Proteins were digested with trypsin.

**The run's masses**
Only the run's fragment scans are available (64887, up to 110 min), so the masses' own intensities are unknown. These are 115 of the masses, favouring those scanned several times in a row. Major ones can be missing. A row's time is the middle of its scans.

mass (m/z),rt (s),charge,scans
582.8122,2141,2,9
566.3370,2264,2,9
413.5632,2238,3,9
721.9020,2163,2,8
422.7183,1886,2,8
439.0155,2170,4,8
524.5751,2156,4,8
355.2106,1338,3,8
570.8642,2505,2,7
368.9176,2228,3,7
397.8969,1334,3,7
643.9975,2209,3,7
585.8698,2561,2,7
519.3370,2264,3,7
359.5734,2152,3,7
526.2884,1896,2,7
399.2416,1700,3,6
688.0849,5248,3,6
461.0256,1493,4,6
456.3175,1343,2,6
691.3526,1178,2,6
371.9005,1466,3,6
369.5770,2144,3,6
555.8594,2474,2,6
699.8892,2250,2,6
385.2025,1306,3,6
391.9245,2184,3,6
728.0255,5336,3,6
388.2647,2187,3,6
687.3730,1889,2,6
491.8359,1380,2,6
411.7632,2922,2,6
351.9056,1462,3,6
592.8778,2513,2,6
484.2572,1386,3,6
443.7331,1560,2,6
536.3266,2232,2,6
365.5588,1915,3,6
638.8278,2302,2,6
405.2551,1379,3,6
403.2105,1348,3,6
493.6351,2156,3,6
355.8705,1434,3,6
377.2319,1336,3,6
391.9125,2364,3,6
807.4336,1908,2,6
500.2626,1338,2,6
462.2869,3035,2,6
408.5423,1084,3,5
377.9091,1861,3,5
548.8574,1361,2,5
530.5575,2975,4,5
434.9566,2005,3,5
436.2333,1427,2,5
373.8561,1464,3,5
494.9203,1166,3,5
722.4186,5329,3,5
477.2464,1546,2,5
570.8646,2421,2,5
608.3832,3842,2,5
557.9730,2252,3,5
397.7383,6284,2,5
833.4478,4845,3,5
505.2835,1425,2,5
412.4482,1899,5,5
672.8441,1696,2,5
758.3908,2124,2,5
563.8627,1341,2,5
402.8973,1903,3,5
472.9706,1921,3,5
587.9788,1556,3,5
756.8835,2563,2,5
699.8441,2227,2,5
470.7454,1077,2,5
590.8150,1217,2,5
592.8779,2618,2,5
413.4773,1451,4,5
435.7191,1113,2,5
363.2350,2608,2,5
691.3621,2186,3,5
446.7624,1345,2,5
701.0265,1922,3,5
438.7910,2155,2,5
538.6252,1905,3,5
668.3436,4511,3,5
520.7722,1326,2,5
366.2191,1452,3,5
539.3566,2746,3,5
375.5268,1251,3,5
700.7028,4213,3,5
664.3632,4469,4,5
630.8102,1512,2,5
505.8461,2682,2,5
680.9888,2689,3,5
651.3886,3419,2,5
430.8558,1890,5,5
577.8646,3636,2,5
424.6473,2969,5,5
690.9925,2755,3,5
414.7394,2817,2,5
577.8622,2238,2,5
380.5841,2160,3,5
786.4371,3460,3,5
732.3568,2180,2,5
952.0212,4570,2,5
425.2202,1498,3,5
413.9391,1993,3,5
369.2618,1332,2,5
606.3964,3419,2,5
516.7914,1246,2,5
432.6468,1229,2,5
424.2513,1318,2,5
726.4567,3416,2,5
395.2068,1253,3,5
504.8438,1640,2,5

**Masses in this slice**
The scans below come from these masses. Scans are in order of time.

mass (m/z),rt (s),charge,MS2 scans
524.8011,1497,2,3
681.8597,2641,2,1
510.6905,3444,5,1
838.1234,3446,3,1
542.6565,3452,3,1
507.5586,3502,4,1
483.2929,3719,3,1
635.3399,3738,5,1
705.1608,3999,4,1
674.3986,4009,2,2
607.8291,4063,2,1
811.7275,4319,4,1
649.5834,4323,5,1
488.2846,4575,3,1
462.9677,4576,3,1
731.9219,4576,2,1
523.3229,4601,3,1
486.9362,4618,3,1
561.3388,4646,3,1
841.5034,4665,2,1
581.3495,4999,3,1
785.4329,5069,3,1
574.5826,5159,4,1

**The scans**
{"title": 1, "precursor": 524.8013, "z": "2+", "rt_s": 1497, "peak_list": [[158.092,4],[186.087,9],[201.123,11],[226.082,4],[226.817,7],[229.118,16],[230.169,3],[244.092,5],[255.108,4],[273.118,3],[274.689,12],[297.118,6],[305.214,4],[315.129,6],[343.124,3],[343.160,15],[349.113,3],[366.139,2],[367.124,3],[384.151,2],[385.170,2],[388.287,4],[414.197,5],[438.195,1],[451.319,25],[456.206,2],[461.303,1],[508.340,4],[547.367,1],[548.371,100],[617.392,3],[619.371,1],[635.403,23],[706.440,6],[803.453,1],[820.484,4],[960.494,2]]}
Leading candidate: VENASPK[TMTpro] (almost certain)
Fragment annotation: y1 at 451.319, y2 at 548.371, y3 at 635.403, y4 at 706.440, y5 at 820.484, b2 at 229.118, b3 at 343.160, b4 at 414.197, y3-H2O at 617.392, y5-NH3 at 803.453, a2 at 201.123, internal-NA-CO at 158.092, internal-NA at 186.087, internal-EN-H2O at 226.082, internal-EN at 244.092, internal-NAS-H2O at 255.108, internal-NAS at 273.118, internal-ENA-H2O at 297.118, internal-ENA at 315.129, cleaved tag at 305.214

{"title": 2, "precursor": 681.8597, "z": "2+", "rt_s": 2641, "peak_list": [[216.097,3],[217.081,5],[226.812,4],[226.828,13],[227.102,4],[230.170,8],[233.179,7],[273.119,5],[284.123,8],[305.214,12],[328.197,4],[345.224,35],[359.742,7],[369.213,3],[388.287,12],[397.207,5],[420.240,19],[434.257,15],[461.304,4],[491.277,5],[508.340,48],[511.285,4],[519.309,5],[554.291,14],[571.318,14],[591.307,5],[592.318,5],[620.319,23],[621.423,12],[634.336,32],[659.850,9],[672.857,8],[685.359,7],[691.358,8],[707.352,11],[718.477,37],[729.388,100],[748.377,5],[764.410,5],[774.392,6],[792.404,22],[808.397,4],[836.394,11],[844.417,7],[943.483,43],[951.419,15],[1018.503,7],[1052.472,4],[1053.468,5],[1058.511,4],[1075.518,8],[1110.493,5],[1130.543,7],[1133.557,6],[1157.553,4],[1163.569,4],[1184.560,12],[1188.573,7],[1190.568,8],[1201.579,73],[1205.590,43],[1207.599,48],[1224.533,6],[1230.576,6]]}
Leading candidate: [TMTpro]-DVN[Deamidated]GTPEGLR (almost certain)
Fragment annotation: y3 at 345.224, y5 at 571.318, y7 at 729.388, y8 at 844.417, y9 at 943.483, b1 at 420.240, b2 at 519.309, b3 at 634.336, b4 at 691.358, b5 at 792.404, b7 at 1018.503, b8 at 1075.518, y3-NH3 at 328.197, y5-NH3 at 554.291, b5-H2O at 774.392, a5 at 764.410, p-H2O++ at 672.857, internal-PEG at 284.123, internal-PEGL at 397.207, cleaved tag at 305.214

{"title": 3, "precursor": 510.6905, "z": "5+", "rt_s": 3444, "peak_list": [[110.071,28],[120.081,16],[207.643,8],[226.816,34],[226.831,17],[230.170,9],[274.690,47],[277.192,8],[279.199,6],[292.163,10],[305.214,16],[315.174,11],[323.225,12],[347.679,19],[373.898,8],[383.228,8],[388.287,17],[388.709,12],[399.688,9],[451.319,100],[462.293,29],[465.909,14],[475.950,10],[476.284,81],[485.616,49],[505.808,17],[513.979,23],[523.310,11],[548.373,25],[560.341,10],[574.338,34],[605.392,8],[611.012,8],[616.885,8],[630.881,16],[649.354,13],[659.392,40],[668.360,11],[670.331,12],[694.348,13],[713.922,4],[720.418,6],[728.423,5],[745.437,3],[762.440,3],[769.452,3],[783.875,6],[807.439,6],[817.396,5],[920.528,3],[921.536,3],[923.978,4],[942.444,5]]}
Leading candidate: [TMTpro]-K[TMTpro]ADSHLGHLFDDGPK[TMTpro] (almost certain)
Fragment annotation: y1 at 451.319, y2 at 548.373, y2++ at 274.690, y3 at 605.392, y4 at 720.418, b3++ at 462.293, b4++ at 505.808, b5++ at 574.338, b5+++ at 383.228, b6++ at 630.881, b7++ at 659.392, b8+++ at 485.616, b9+++ at 523.310, H immonium at 110.071, F immonium at 120.081, cleaved tag at 305.214

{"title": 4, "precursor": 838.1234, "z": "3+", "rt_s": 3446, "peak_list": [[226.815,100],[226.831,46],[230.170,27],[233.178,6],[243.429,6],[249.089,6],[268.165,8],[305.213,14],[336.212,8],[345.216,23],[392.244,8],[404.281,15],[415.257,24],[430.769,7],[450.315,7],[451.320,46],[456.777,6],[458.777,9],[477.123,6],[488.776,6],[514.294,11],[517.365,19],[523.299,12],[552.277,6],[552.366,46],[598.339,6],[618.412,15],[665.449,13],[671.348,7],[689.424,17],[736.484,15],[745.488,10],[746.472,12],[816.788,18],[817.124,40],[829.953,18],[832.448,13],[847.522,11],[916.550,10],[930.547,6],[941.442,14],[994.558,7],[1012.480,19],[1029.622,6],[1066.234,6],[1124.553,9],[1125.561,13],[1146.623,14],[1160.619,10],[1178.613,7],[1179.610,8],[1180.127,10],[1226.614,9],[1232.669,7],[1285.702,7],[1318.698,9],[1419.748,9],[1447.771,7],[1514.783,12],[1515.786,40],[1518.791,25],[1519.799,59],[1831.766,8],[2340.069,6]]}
Leading candidate: [TMTpro]-VLTQTM[Oxidation]VTSADEGGLHTK[TMTpro] (almost certain)
Fragment annotation: y1 at 451.320, y2 at 552.366, y3 at 689.424, y3++ at 345.216, y6 at 916.550, y6++ at 458.777, y7++ at 523.299, y8 at 1160.619, y10 at 1318.698, y11 at 1419.748, y12 at 1518.791, b1 at 404.281, b2 at 517.365, b3 at 618.412, b4 at 746.472, b5 at 847.522, b6 at 994.558, y3-H2O++ at 336.212, y7-H2O++ at 514.294, b7-CH4SO at 1029.622, p-CH4SO+++ at 816.788, p-NH3+++ at 832.448, cleaved tag at 305.213, p-CH4SO+++ iso1 at 817.124

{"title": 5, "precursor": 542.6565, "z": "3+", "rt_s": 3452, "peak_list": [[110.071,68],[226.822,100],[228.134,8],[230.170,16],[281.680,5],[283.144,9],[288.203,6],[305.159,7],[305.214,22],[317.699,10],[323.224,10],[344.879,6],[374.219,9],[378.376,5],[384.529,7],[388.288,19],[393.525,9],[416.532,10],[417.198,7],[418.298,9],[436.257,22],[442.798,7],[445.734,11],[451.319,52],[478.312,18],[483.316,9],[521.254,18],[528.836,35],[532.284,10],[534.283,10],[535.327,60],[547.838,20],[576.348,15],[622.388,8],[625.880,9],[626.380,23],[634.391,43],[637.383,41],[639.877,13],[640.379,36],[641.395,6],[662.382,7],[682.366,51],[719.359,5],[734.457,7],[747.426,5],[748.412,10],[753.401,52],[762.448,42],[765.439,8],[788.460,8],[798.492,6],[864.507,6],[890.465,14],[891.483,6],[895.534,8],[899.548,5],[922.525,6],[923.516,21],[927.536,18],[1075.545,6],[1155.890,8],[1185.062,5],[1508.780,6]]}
Leading candidate: [TMTpro]-MVVQVQGEK[TMTpro] (almost certain)
Fragment annotation: y1 at 451.319, y3 at 637.383, y4 at 765.439, y5 at 864.507, b1 at 436.257, b2 at 535.327, b3 at 634.391, b4 at 762.448, y2-H2O++ at 281.680, y4-H2O at 747.426, y4-NH3 at 748.412, y4-H2O++ at 374.219, a4 at 734.457, cleaved tag at 305.214
Another precursor seems to contribute: [TMTpro]-IDK[TMTpro]EGQHAFVNFR (4+, m/z 543.06): y5 at 682.366, y6 at 753.401, y7 at 890.465, y9 at 1075.545

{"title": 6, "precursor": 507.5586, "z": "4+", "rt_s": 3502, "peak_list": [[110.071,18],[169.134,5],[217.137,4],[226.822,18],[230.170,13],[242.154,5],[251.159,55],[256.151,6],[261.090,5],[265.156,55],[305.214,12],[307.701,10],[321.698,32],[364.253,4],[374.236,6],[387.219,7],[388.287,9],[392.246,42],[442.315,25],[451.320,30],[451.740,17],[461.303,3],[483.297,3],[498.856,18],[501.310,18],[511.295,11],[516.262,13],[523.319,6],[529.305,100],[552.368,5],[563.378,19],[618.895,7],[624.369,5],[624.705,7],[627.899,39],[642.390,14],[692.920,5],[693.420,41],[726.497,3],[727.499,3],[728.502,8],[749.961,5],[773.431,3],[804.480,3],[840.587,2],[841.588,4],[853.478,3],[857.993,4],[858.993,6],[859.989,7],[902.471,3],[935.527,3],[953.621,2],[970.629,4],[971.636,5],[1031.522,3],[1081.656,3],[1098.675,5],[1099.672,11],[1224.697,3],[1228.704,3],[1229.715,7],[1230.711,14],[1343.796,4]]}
Leading candidate: [TMTpro]-SHLMEELK[TMTpro]K[TMTpro] (almost certain)
Fragment annotation: y1 at 451.320, y2++ at 442.315, y3++ at 498.856, y4++ at 563.378, y5++ at 627.899, y6++ at 693.420, y7++ at 749.961, b1 at 392.246, b2 at 529.305, b2++ at 265.156, b3 at 642.390, b3++ at 321.698, b4 at 773.431, b4++ at 387.219, b5 at 902.471, b5++ at 451.740, b6 at 1031.522, b6++ at 516.262, y5-H2O++ at 618.895, b2-H2O at 511.295, b2-H2O++ at 256.151, a1 at 364.253, a2 at 501.310, internal-ME at 261.090, internal-EELK[TMTpro] at 804.480, H immonium at 110.071, cleaved tag at 305.214

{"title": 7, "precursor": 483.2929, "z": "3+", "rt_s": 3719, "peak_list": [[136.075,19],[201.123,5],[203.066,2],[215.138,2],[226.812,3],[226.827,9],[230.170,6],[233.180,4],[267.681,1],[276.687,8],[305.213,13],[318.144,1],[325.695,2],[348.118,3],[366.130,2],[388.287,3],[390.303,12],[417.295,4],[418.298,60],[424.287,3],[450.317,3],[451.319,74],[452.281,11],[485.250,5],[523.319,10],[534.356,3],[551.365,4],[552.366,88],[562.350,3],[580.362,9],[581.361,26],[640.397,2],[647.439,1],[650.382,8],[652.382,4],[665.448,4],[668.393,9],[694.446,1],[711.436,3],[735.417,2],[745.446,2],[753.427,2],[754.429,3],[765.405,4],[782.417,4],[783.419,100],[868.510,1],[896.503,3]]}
Leading candidate: [TMTpro]-IYSDITK[TMTpro] (almost certain)
Fragment annotation: y1 at 451.319, y2 at 552.366, y2++ at 276.687, y3 at 665.448, b1 at 418.298, b2 at 581.361, b3 at 668.393, b4 at 783.419, b5 at 896.503, y2-H2O at 534.356, y2-H2O++ at 267.681, y3-H2O at 647.439, b3-H2O at 650.382, b4-H2O at 765.405, a1 at 390.303, a3 at 640.397, a5 at 868.510, internal-SD at 203.066, internal-IT at 215.138, internal-YSD-H2O at 348.118, internal-YSD at 366.130, Y immonium at 136.075, cleaved tag at 305.213

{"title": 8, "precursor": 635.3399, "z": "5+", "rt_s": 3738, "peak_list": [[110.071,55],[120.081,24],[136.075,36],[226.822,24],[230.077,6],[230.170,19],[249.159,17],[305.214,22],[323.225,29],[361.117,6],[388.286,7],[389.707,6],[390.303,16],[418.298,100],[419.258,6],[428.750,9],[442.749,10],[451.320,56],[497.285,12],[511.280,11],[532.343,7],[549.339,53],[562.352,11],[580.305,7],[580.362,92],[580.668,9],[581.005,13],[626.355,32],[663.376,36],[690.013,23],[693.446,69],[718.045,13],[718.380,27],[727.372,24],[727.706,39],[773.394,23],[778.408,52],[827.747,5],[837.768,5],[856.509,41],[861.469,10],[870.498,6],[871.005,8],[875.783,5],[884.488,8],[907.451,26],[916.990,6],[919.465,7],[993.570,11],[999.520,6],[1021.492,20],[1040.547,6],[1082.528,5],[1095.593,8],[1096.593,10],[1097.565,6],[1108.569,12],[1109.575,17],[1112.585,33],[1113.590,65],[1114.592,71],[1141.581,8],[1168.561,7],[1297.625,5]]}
Leading candidate: unidentified

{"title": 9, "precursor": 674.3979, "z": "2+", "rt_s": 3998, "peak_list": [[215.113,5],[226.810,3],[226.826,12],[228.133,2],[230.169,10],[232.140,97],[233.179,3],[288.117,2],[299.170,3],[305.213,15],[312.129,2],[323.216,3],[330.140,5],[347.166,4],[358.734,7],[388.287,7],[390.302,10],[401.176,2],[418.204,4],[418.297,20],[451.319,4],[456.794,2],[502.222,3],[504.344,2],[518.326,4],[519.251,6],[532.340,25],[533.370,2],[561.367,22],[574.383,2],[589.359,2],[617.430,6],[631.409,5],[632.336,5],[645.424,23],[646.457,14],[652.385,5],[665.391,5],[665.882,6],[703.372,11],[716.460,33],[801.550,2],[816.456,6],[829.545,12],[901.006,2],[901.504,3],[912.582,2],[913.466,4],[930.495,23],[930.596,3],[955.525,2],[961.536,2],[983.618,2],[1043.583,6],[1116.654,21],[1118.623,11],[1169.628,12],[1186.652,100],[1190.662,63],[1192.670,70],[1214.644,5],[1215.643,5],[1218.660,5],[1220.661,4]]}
Leading candidate: [TMTpro]-LNIALTADGR (almost certain)
Fragment annotation: y2 at 232.140, y3 at 347.166, y4 at 418.204, y5 at 519.251, y6 at 632.336, y7 at 703.372, y8 at 816.456, y9 at 930.495, b1 at 418.297, b2 at 532.340, b3 at 645.424, b4 at 716.460, b5 at 829.545, b6 at 930.596, b8 at 1116.654, y2-NH3 at 215.113, y3-NH3 at 330.140, y4-NH3 at 401.176, y5-NH3 at 502.222, y9-NH3 at 913.466, b6-H2O at 912.582, b7-H2O at 983.618, a1 at 390.302, a2 at 504.344, a3 at 617.430, a5 at 801.550, p-H2O++ at 665.391, p-NH3++ at 665.882, internal-NI at 228.133, internal-TAD at 288.117, internal-NIA at 299.170, cleaved tag at 305.213

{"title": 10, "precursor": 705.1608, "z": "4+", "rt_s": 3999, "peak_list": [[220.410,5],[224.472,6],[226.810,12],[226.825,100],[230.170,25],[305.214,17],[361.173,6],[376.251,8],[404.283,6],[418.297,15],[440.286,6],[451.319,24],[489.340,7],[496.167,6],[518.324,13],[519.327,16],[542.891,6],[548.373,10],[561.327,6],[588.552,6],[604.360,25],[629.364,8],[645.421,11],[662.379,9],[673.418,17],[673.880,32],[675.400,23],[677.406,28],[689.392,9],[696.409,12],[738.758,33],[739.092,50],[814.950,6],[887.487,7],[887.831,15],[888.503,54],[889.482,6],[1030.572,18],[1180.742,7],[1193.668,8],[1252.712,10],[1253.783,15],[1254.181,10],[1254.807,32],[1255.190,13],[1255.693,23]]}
Leading candidate: unassigned

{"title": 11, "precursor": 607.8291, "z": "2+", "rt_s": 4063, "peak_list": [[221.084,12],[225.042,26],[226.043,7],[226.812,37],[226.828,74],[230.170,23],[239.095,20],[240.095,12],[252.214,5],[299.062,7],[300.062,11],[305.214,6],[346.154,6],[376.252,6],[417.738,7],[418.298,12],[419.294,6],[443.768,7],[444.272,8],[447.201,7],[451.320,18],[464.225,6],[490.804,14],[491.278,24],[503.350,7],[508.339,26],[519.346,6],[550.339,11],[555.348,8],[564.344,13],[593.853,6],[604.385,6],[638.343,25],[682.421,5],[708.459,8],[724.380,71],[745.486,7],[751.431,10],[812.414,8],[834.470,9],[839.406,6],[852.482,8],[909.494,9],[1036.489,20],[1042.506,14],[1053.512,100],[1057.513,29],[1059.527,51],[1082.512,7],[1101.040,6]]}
Leading candidate: [TMTpro]-ADFLTGMR (almost certain)
Fragment annotation: y4 at 464.225, y6 at 724.380, y7 at 839.406, b1 at 376.252, b2 at 491.278, b3 at 638.343, b4 at 751.431, b5 at 852.482, b6 at 909.494, y3-NH3 at 346.154, y4-NH3 at 447.201, b5-H2O at 834.470, cleaved tag at 305.214

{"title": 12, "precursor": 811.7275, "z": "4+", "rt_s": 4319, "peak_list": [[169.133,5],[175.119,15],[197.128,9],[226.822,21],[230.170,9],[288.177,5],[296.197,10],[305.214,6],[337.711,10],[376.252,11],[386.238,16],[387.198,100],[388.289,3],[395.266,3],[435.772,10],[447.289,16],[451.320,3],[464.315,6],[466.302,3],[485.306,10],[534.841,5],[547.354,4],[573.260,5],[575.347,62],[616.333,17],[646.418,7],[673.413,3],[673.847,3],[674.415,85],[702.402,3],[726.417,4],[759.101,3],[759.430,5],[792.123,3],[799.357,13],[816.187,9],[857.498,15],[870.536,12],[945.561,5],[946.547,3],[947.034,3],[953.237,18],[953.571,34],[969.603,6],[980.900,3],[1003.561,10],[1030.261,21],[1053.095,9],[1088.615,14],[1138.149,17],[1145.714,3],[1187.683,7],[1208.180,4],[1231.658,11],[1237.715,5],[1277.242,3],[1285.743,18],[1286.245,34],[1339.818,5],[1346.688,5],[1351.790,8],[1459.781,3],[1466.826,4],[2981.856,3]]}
Leading candidate: [TMTpro]-AAQVPVVVAVNK[TMTpro]IDK[TMTpro]PEADPDR (almost certain)
Fragment annotation: y1 at 175.119, y3 at 387.198, y5 at 573.260, y7 at 799.357, y8 at 1231.658, y8++ at 616.333, y9 at 1346.688, y9++ at 673.847, y10 at 1459.781, y11++ at 946.547, y12++ at 1003.561, y13++ at 1053.095, y13+++ at 702.402, y14++ at 1088.615, y15++ at 1138.149, y15+++ at 759.101, y16++ at 1187.683, y16+++ at 792.123, y18++ at 1285.743, y18+++ at 857.498, b1 at 376.252, b2 at 447.289, b3 at 575.347, b4 at 674.415, b6 at 870.536, b7 at 969.603, b19+++ at 953.237, a3 at 547.354, a4 at 646.418, internal-VP-CO at 169.133, internal-VP at 197.128, internal-VPV at 296.197, internal-VPVV at 395.266, internal-PVVVA at 466.302, cleaved tag at 305.214, y15+++ iso1 at 759.430, b19+++ iso1 at 953.571, y18++ iso1 at 1286.245

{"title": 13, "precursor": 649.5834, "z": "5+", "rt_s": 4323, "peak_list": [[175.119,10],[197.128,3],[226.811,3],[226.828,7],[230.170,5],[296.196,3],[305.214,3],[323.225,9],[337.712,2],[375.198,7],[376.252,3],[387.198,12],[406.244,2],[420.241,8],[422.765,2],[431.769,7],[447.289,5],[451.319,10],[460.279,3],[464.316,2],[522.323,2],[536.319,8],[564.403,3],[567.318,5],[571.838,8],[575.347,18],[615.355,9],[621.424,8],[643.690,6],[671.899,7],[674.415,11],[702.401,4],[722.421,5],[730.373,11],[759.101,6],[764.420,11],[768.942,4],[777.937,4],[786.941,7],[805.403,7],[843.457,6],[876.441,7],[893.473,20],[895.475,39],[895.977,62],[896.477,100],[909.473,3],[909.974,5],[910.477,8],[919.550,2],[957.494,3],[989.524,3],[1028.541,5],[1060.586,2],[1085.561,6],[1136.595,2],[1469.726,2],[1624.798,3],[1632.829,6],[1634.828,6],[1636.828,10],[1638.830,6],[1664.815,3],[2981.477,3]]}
The same neutral mass as scan 12, at another charge and at about the same time. Shared peaks include scan 12's b1, b2, b3, b4, y1, y3, y13+++ and y15+++.
Leading candidate: [TMTpro]-AAQVPVVVAVNK[TMTpro]IDK[TMTpro]PEADPDR (highly likely)
Fragment annotation: y1 at 175.119, y3 at 387.198, y13+++ at 702.401, y15+++ at 759.101, b1 at 376.252, b2 at 447.289, b3 at 575.347, b4 at 674.415, cleaved tag at 305.214

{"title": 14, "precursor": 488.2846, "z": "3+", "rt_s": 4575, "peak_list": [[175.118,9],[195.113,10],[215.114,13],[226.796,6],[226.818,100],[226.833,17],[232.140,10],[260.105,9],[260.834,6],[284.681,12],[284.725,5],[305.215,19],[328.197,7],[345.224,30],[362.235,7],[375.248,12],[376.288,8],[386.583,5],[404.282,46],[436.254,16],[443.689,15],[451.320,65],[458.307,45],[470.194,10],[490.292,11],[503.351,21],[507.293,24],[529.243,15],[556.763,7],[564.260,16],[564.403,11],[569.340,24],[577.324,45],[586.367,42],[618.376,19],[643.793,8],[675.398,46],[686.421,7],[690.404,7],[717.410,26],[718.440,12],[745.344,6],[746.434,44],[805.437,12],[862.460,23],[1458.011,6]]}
Leading candidate: [TMTpro]-VVDGAMQIIGR (almost certain)
Fragment annotation: y1 at 175.118, y2 at 232.140, y3 at 345.224, y4 at 458.307, y5 at 586.367, y6 at 717.410, b1 at 404.282, b2 at 503.351, b3 at 618.376, b4 at 675.398, b5 at 746.434, y2-NH3 at 215.114, y3-NH3 at 328.197, y5-NH3 at 569.340, a1 at 376.288, a5 at 718.440, internal-MQ at 260.105, cleaved tag at 305.215

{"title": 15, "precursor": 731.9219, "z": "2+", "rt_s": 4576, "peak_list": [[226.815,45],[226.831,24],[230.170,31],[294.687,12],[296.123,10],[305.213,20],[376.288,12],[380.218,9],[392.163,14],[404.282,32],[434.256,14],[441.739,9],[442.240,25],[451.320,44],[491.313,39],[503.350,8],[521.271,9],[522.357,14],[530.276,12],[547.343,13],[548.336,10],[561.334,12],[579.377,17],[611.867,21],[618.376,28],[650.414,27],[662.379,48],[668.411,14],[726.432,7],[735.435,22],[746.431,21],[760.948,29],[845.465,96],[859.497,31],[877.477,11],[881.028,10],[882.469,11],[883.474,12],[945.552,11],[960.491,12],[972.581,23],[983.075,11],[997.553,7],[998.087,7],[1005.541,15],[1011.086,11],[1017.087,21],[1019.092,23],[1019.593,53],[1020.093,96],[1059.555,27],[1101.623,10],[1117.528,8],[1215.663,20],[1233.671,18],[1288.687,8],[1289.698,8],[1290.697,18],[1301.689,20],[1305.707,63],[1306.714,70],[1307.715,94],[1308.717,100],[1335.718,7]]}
The same neutral mass as scan 14, in a different charge state and at about the same time. Recurring here: scan 14's b1, b2, b3 and b5.
Leading candidate: [TMTpro]-VVDGAMQIIGR (almost certain)
Fragment annotation: y8 at 845.465, y9 at 960.491, y10 at 1059.555, b1 at 404.282, b2 at 503.350, b3 at 618.376, b5 at 746.431, b6 at 877.477, b7 at 1005.541, a1 at 376.288, cleaved tag at 305.213

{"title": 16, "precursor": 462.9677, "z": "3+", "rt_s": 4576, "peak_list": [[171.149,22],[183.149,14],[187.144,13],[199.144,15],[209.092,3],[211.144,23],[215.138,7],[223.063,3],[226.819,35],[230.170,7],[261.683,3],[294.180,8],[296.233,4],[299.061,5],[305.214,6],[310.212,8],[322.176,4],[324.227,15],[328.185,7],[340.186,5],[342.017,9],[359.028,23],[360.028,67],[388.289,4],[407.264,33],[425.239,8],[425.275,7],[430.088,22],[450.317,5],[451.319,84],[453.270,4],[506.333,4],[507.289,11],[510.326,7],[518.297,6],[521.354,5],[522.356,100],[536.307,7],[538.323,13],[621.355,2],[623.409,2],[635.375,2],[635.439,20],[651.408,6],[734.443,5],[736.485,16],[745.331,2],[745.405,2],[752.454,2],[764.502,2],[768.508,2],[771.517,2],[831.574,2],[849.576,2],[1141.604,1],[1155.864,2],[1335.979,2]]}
Leading candidate: VVEPLITLAK[TMTpro] (almost certain)
Fragment annotation: y1 at 451.319, y2 at 522.356, y2++ at 261.683, y3 at 635.439, y4 at 736.485, y5 at 849.576, b2 at 199.144, b3 at 328.185, b4 at 425.239, b5 at 538.323, b6 at 651.408, b7 at 752.454, y7-H2O++ at 521.354, b7-H2O at 734.443, a2 at 171.149, a5 at 510.326, a6 at 623.409, internal-PL-CO at 183.149, internal-IT-CO at 187.144, internal-PL at 211.144, internal-IT at 215.138, internal-EPL-H2O at 322.176, internal-PLI at 324.227, internal-EPL at 340.186, internal-PLIT at 425.275, internal-EPLI at 453.270, cleaved tag at 305.214

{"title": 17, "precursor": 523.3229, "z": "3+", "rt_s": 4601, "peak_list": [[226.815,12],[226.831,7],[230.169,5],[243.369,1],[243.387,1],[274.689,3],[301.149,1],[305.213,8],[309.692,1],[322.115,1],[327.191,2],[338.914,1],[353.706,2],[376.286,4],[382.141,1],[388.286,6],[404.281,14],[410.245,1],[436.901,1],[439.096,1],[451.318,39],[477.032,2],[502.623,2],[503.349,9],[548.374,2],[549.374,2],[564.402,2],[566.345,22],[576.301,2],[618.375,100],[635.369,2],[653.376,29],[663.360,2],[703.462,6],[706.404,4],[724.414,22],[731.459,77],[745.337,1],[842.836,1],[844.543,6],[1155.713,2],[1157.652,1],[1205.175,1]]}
Leading candidate: [TMTpro]-VVDLIASDK[TMTpro] (almost certain)
Fragment annotation: y1 at 451.318, y2 at 566.345, y3 at 653.376, y3++ at 327.191, y4 at 724.414, b1 at 404.281, b2 at 503.349, b3 at 618.375, b4 at 731.459, b5 at 844.543, y3-H2O at 635.369, y4-H2O at 706.404, y4-H2O++ at 353.706, y5-H2O++ at 410.245, a1 at 376.286, a4 at 703.462, cleaved tag at 305.213

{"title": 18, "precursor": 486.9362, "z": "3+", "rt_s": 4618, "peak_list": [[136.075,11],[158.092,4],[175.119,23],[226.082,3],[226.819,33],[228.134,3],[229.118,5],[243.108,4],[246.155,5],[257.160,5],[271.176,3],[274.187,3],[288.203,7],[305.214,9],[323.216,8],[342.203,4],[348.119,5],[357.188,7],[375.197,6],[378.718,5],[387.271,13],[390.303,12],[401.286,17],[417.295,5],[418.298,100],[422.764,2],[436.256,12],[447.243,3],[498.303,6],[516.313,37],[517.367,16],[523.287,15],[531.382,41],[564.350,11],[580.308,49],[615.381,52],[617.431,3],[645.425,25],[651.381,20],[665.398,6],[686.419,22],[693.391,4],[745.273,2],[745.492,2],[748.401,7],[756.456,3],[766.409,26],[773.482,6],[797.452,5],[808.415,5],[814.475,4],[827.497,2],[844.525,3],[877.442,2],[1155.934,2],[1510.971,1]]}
Leading candidate: [TMTpro]-MSGIDSYLLR (almost certain)
Fragment annotation: y1 at 175.119, y2 at 288.203, y3 at 401.286, y4 at 564.350, y5 at 651.381, y6 at 766.409, b1 at 436.256, b2 at 523.287, b3 at 580.308, b4 at 693.391, b5 at 808.415, y1-NH3 at 158.092, y2-NH3 at 271.176, y6-H2O at 748.401, y6-NH3++ at 375.197, b6-H2O at 877.442, a4 at 665.398, Y immonium at 136.075, cleaved tag at 305.214
Another precursor seems to contribute: [TMTpro]-LINQAVEIVR (3+, m/z 486.97): y2 at 274.187, y3 at 387.271, y4 at 516.313, b2 at 531.382, y5 at 615.381, b3 at 645.425, y6 at 686.419, b4 at 773.482, y7 at 814.475, b5 at 844.525

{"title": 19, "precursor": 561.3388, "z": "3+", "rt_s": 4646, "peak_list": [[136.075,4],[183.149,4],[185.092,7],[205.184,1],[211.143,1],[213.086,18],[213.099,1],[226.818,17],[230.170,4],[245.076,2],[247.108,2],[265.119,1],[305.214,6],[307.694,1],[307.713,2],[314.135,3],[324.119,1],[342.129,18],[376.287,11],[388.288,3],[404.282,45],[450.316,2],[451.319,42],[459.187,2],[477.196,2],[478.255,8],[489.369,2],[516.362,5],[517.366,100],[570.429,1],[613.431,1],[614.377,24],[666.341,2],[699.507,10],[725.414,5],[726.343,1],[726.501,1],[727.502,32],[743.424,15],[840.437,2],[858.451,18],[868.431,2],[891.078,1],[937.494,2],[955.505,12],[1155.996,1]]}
Leading candidate: [TMTpro]-VIPLPDEYK[TMTpro] (almost certain)
Fragment annotation: y1 at 451.319, y2 at 614.377, y2++ at 307.694, y3 at 743.424, y4 at 858.451, y5 at 955.505, y5++ at 478.255, b1 at 404.282, b2 at 517.366, b4 at 727.502, y3-H2O at 725.414, y4-H2O at 840.437, y5-H2O at 937.494, a1 at 376.287, a2 at 489.369, a4 at 699.507, internal-IP-CO at 183.149, internal-PD-CO at 185.092, internal-IP at 211.143, internal-PD at 213.086, internal-DE at 245.076, internal-PDE-H2O at 324.119, internal-PDE at 342.129, Y immonium at 136.075, cleaved tag at 305.214

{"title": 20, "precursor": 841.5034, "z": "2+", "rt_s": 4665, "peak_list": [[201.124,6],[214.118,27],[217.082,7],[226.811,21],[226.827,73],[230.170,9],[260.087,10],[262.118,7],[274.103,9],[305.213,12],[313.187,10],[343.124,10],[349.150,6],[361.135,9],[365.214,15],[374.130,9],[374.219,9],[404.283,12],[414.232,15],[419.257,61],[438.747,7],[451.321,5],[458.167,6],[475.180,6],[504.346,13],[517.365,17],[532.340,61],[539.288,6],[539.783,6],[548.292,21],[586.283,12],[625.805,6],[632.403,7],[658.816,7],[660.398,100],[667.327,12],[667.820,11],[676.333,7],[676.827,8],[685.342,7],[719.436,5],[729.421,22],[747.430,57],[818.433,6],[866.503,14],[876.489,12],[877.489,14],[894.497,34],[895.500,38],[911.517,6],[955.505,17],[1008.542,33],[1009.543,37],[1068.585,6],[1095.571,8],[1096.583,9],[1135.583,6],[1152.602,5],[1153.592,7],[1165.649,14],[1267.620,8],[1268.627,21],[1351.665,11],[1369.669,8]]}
The same neutral mass as scan 19, in a different charge state and at about the same time. The peaks in common include that scan's b1, b2, y1 and y5.
Leading candidate: [TMTpro]-VIPLPDEYK[TMTpro] (highly likely)
Fragment annotation: y1 at 451.321, y5 at 955.505, y6 at 1068.585, y7 at 1165.649, b1 at 404.283, b2 at 517.365, cleaved tag at 305.213

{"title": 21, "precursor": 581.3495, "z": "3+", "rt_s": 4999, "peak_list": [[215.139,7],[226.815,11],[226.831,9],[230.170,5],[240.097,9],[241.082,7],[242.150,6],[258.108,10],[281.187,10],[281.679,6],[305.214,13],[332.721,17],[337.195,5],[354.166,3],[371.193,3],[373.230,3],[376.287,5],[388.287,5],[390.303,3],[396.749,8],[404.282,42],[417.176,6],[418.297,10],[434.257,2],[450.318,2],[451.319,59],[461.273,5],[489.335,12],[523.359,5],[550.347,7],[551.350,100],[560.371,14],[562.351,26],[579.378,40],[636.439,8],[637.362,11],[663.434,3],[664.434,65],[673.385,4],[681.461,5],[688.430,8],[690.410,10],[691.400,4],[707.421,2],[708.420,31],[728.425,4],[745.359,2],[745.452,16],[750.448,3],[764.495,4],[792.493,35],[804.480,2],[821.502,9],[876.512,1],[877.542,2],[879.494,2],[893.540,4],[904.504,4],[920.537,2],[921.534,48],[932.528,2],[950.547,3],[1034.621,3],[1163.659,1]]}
Leading candidate: [TMTpro]-VFLQELEQK[TMTpro] (almost certain)
Fragment annotation: y1 at 451.319, y2 at 579.378, y3 at 708.420, y4 at 821.502, y5 at 950.547, b1 at 404.282, b2 at 551.350, b3 at 664.434, b4 at 792.493, b5 at 921.534, b6 at 1034.621, b7 at 1163.659, y2-NH3 at 562.351, y2-NH3++ at 281.679, y3-H2O at 690.410, y3-NH3 at 691.400, y4-NH3 at 804.480, y5-H2O at 932.528, b5-NH3 at 904.504, a1 at 376.287, a2 at 523.359, a3 at 636.439, a4 at 764.495, a5 at 893.540, internal-QE-H2O at 240.097, internal-LQ at 242.150, internal-QE at 258.108, internal-LQE at 371.193, cleaved tag at 305.214

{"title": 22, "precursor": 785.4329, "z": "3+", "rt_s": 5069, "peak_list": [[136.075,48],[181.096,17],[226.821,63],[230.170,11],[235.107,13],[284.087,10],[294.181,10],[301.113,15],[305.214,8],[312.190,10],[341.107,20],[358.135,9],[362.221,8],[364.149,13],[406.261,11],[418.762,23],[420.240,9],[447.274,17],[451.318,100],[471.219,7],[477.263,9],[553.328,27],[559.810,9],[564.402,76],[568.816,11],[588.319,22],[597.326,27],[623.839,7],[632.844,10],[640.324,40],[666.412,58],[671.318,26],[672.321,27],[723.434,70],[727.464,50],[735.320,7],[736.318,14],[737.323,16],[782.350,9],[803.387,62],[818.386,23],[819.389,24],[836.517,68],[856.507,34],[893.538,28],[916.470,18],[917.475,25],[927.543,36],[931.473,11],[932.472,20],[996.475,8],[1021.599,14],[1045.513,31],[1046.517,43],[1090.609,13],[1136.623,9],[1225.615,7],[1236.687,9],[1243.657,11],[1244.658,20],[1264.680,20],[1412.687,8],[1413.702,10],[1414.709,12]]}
Leading candidate: [TMTpro]-TFIGLGQDGAYAEYLK[TMTpro] (almost certain)
Fragment annotation: y1 at 451.318, y2 at 564.402, y3 at 727.464, y4 at 856.507, y5 at 927.543, y6 at 1090.609, b1 at 406.261, b2 at 553.328, b3 at 666.412, b4 at 723.434, b5 at 836.517, b6 at 893.538, b7 at 1021.599, b8 at 1136.623, b10 at 1264.680, y4-NH3++ at 420.240, a10 at 1236.687, internal-AY at 235.107, internal-GQD at 301.113, internal-GQDG at 358.135, internal-YAE at 364.149, Y immonium at 136.075, cleaved tag at 305.214
Another precursor seems to contribute: [TMTpro]-DGYYLEPTILFGQNNM[Oxidation]R (3+, m/z 784.40): b2 at 477.263, b3 at 640.324, y6 at 735.320, b4 at 803.387, b5 at 916.470, b6 at 1045.513

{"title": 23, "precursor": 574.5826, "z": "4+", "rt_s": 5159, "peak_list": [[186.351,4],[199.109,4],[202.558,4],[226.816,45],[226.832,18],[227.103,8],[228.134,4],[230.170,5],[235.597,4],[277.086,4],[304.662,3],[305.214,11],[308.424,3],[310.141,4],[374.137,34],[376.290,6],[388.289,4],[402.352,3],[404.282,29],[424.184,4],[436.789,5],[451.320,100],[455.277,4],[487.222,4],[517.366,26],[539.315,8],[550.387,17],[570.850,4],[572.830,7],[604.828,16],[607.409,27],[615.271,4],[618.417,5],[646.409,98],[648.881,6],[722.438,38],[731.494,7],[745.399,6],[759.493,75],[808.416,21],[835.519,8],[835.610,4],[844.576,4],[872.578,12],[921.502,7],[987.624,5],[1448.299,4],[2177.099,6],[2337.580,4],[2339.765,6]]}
Leading candidate: [TMTpro]-VLELINTPEM[Oxidation]LN[Deamidated]GVK[TMTpro] (highly likely); or [TMTpro]-VLELINTP[Oxidation]EMLN[Deamidated]GVK[TMTpro] (less likely)
Fragment annotation, taking the likeliest candidate: y1 at 451.320, y2 at 550.387, y3 at 607.409, y4 at 722.438, y5 at 835.519, y8++ at 604.828, b1 at 404.282, b2 at 517.366, b3 at 646.409, b4 at 759.493, b5 at 872.578, y8-CH4SO++ at 572.830, a1 at 376.290, a3 at 618.417, a4 at 731.494, a5 at 844.576, internal-TP at 199.109, internal-PE at 227.103, internal-IN at 228.134, internal-EM[Oxidation] at 277.086, internal-PEM[Oxidation] at 374.137, internal-PEM[Oxidation]L at 487.222, cleaved tag at 305.214

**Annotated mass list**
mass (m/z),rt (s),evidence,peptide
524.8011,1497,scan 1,VENASPK[TMTpro]
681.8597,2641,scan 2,[TMTpro]-DVN[Deamidated]GTPEGLR
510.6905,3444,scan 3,[TMTpro]-K[TMTpro]ADSHLGHLFDDGPK[TMTpro]
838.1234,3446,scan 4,[TMTpro]-VLTQTM[Oxidation]VTSADEGGLHTK[TMTpro]
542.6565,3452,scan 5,[TMTpro]-MVVQVQGEK[TMTpro]
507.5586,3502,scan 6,[TMTpro]-SHLMEELK[TMTpro]K[TMTpro]
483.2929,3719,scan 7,[TMTpro]-IYSDITK[TMTpro]
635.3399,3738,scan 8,unlabelled
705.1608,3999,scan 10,unlabelled
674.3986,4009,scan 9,[TMTpro]-LNIALTADGR
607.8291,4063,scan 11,[TMTpro]-ADFLTGMR
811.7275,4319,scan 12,[TMTpro]-AAQVPVVVAVNK[TMTpro]IDK[TMTpro]PEADPDR
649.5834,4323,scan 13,[TMTpro]-AAQVPVVVAVNK[TMTpro]IDK[TMTpro]PEADPDR
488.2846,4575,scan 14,[TMTpro]-VVDGAMQIIGR
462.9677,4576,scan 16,VVEPLITLAK[TMTpro]
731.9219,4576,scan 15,[TMTpro]-VVDGAMQIIGR
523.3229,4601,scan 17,[TMTpro]-VVDLIASDK[TMTpro]
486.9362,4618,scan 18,[TMTpro]-MSGIDSYLLR
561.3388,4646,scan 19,[TMTpro]-VIPLPDEYK[TMTpro]
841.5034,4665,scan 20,[TMTpro]-VIPLPDEYK[TMTpro]
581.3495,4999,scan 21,[TMTpro]-VFLQELEQK[TMTpro]
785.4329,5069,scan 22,[TMTpro]-TFIGLGQDGAYAEYLK[TMTpro]
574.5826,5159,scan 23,[TMTpro]-VLELINTPEM[Oxidation]LN[Deamidated]GVK[TMTpro] (site uncertain)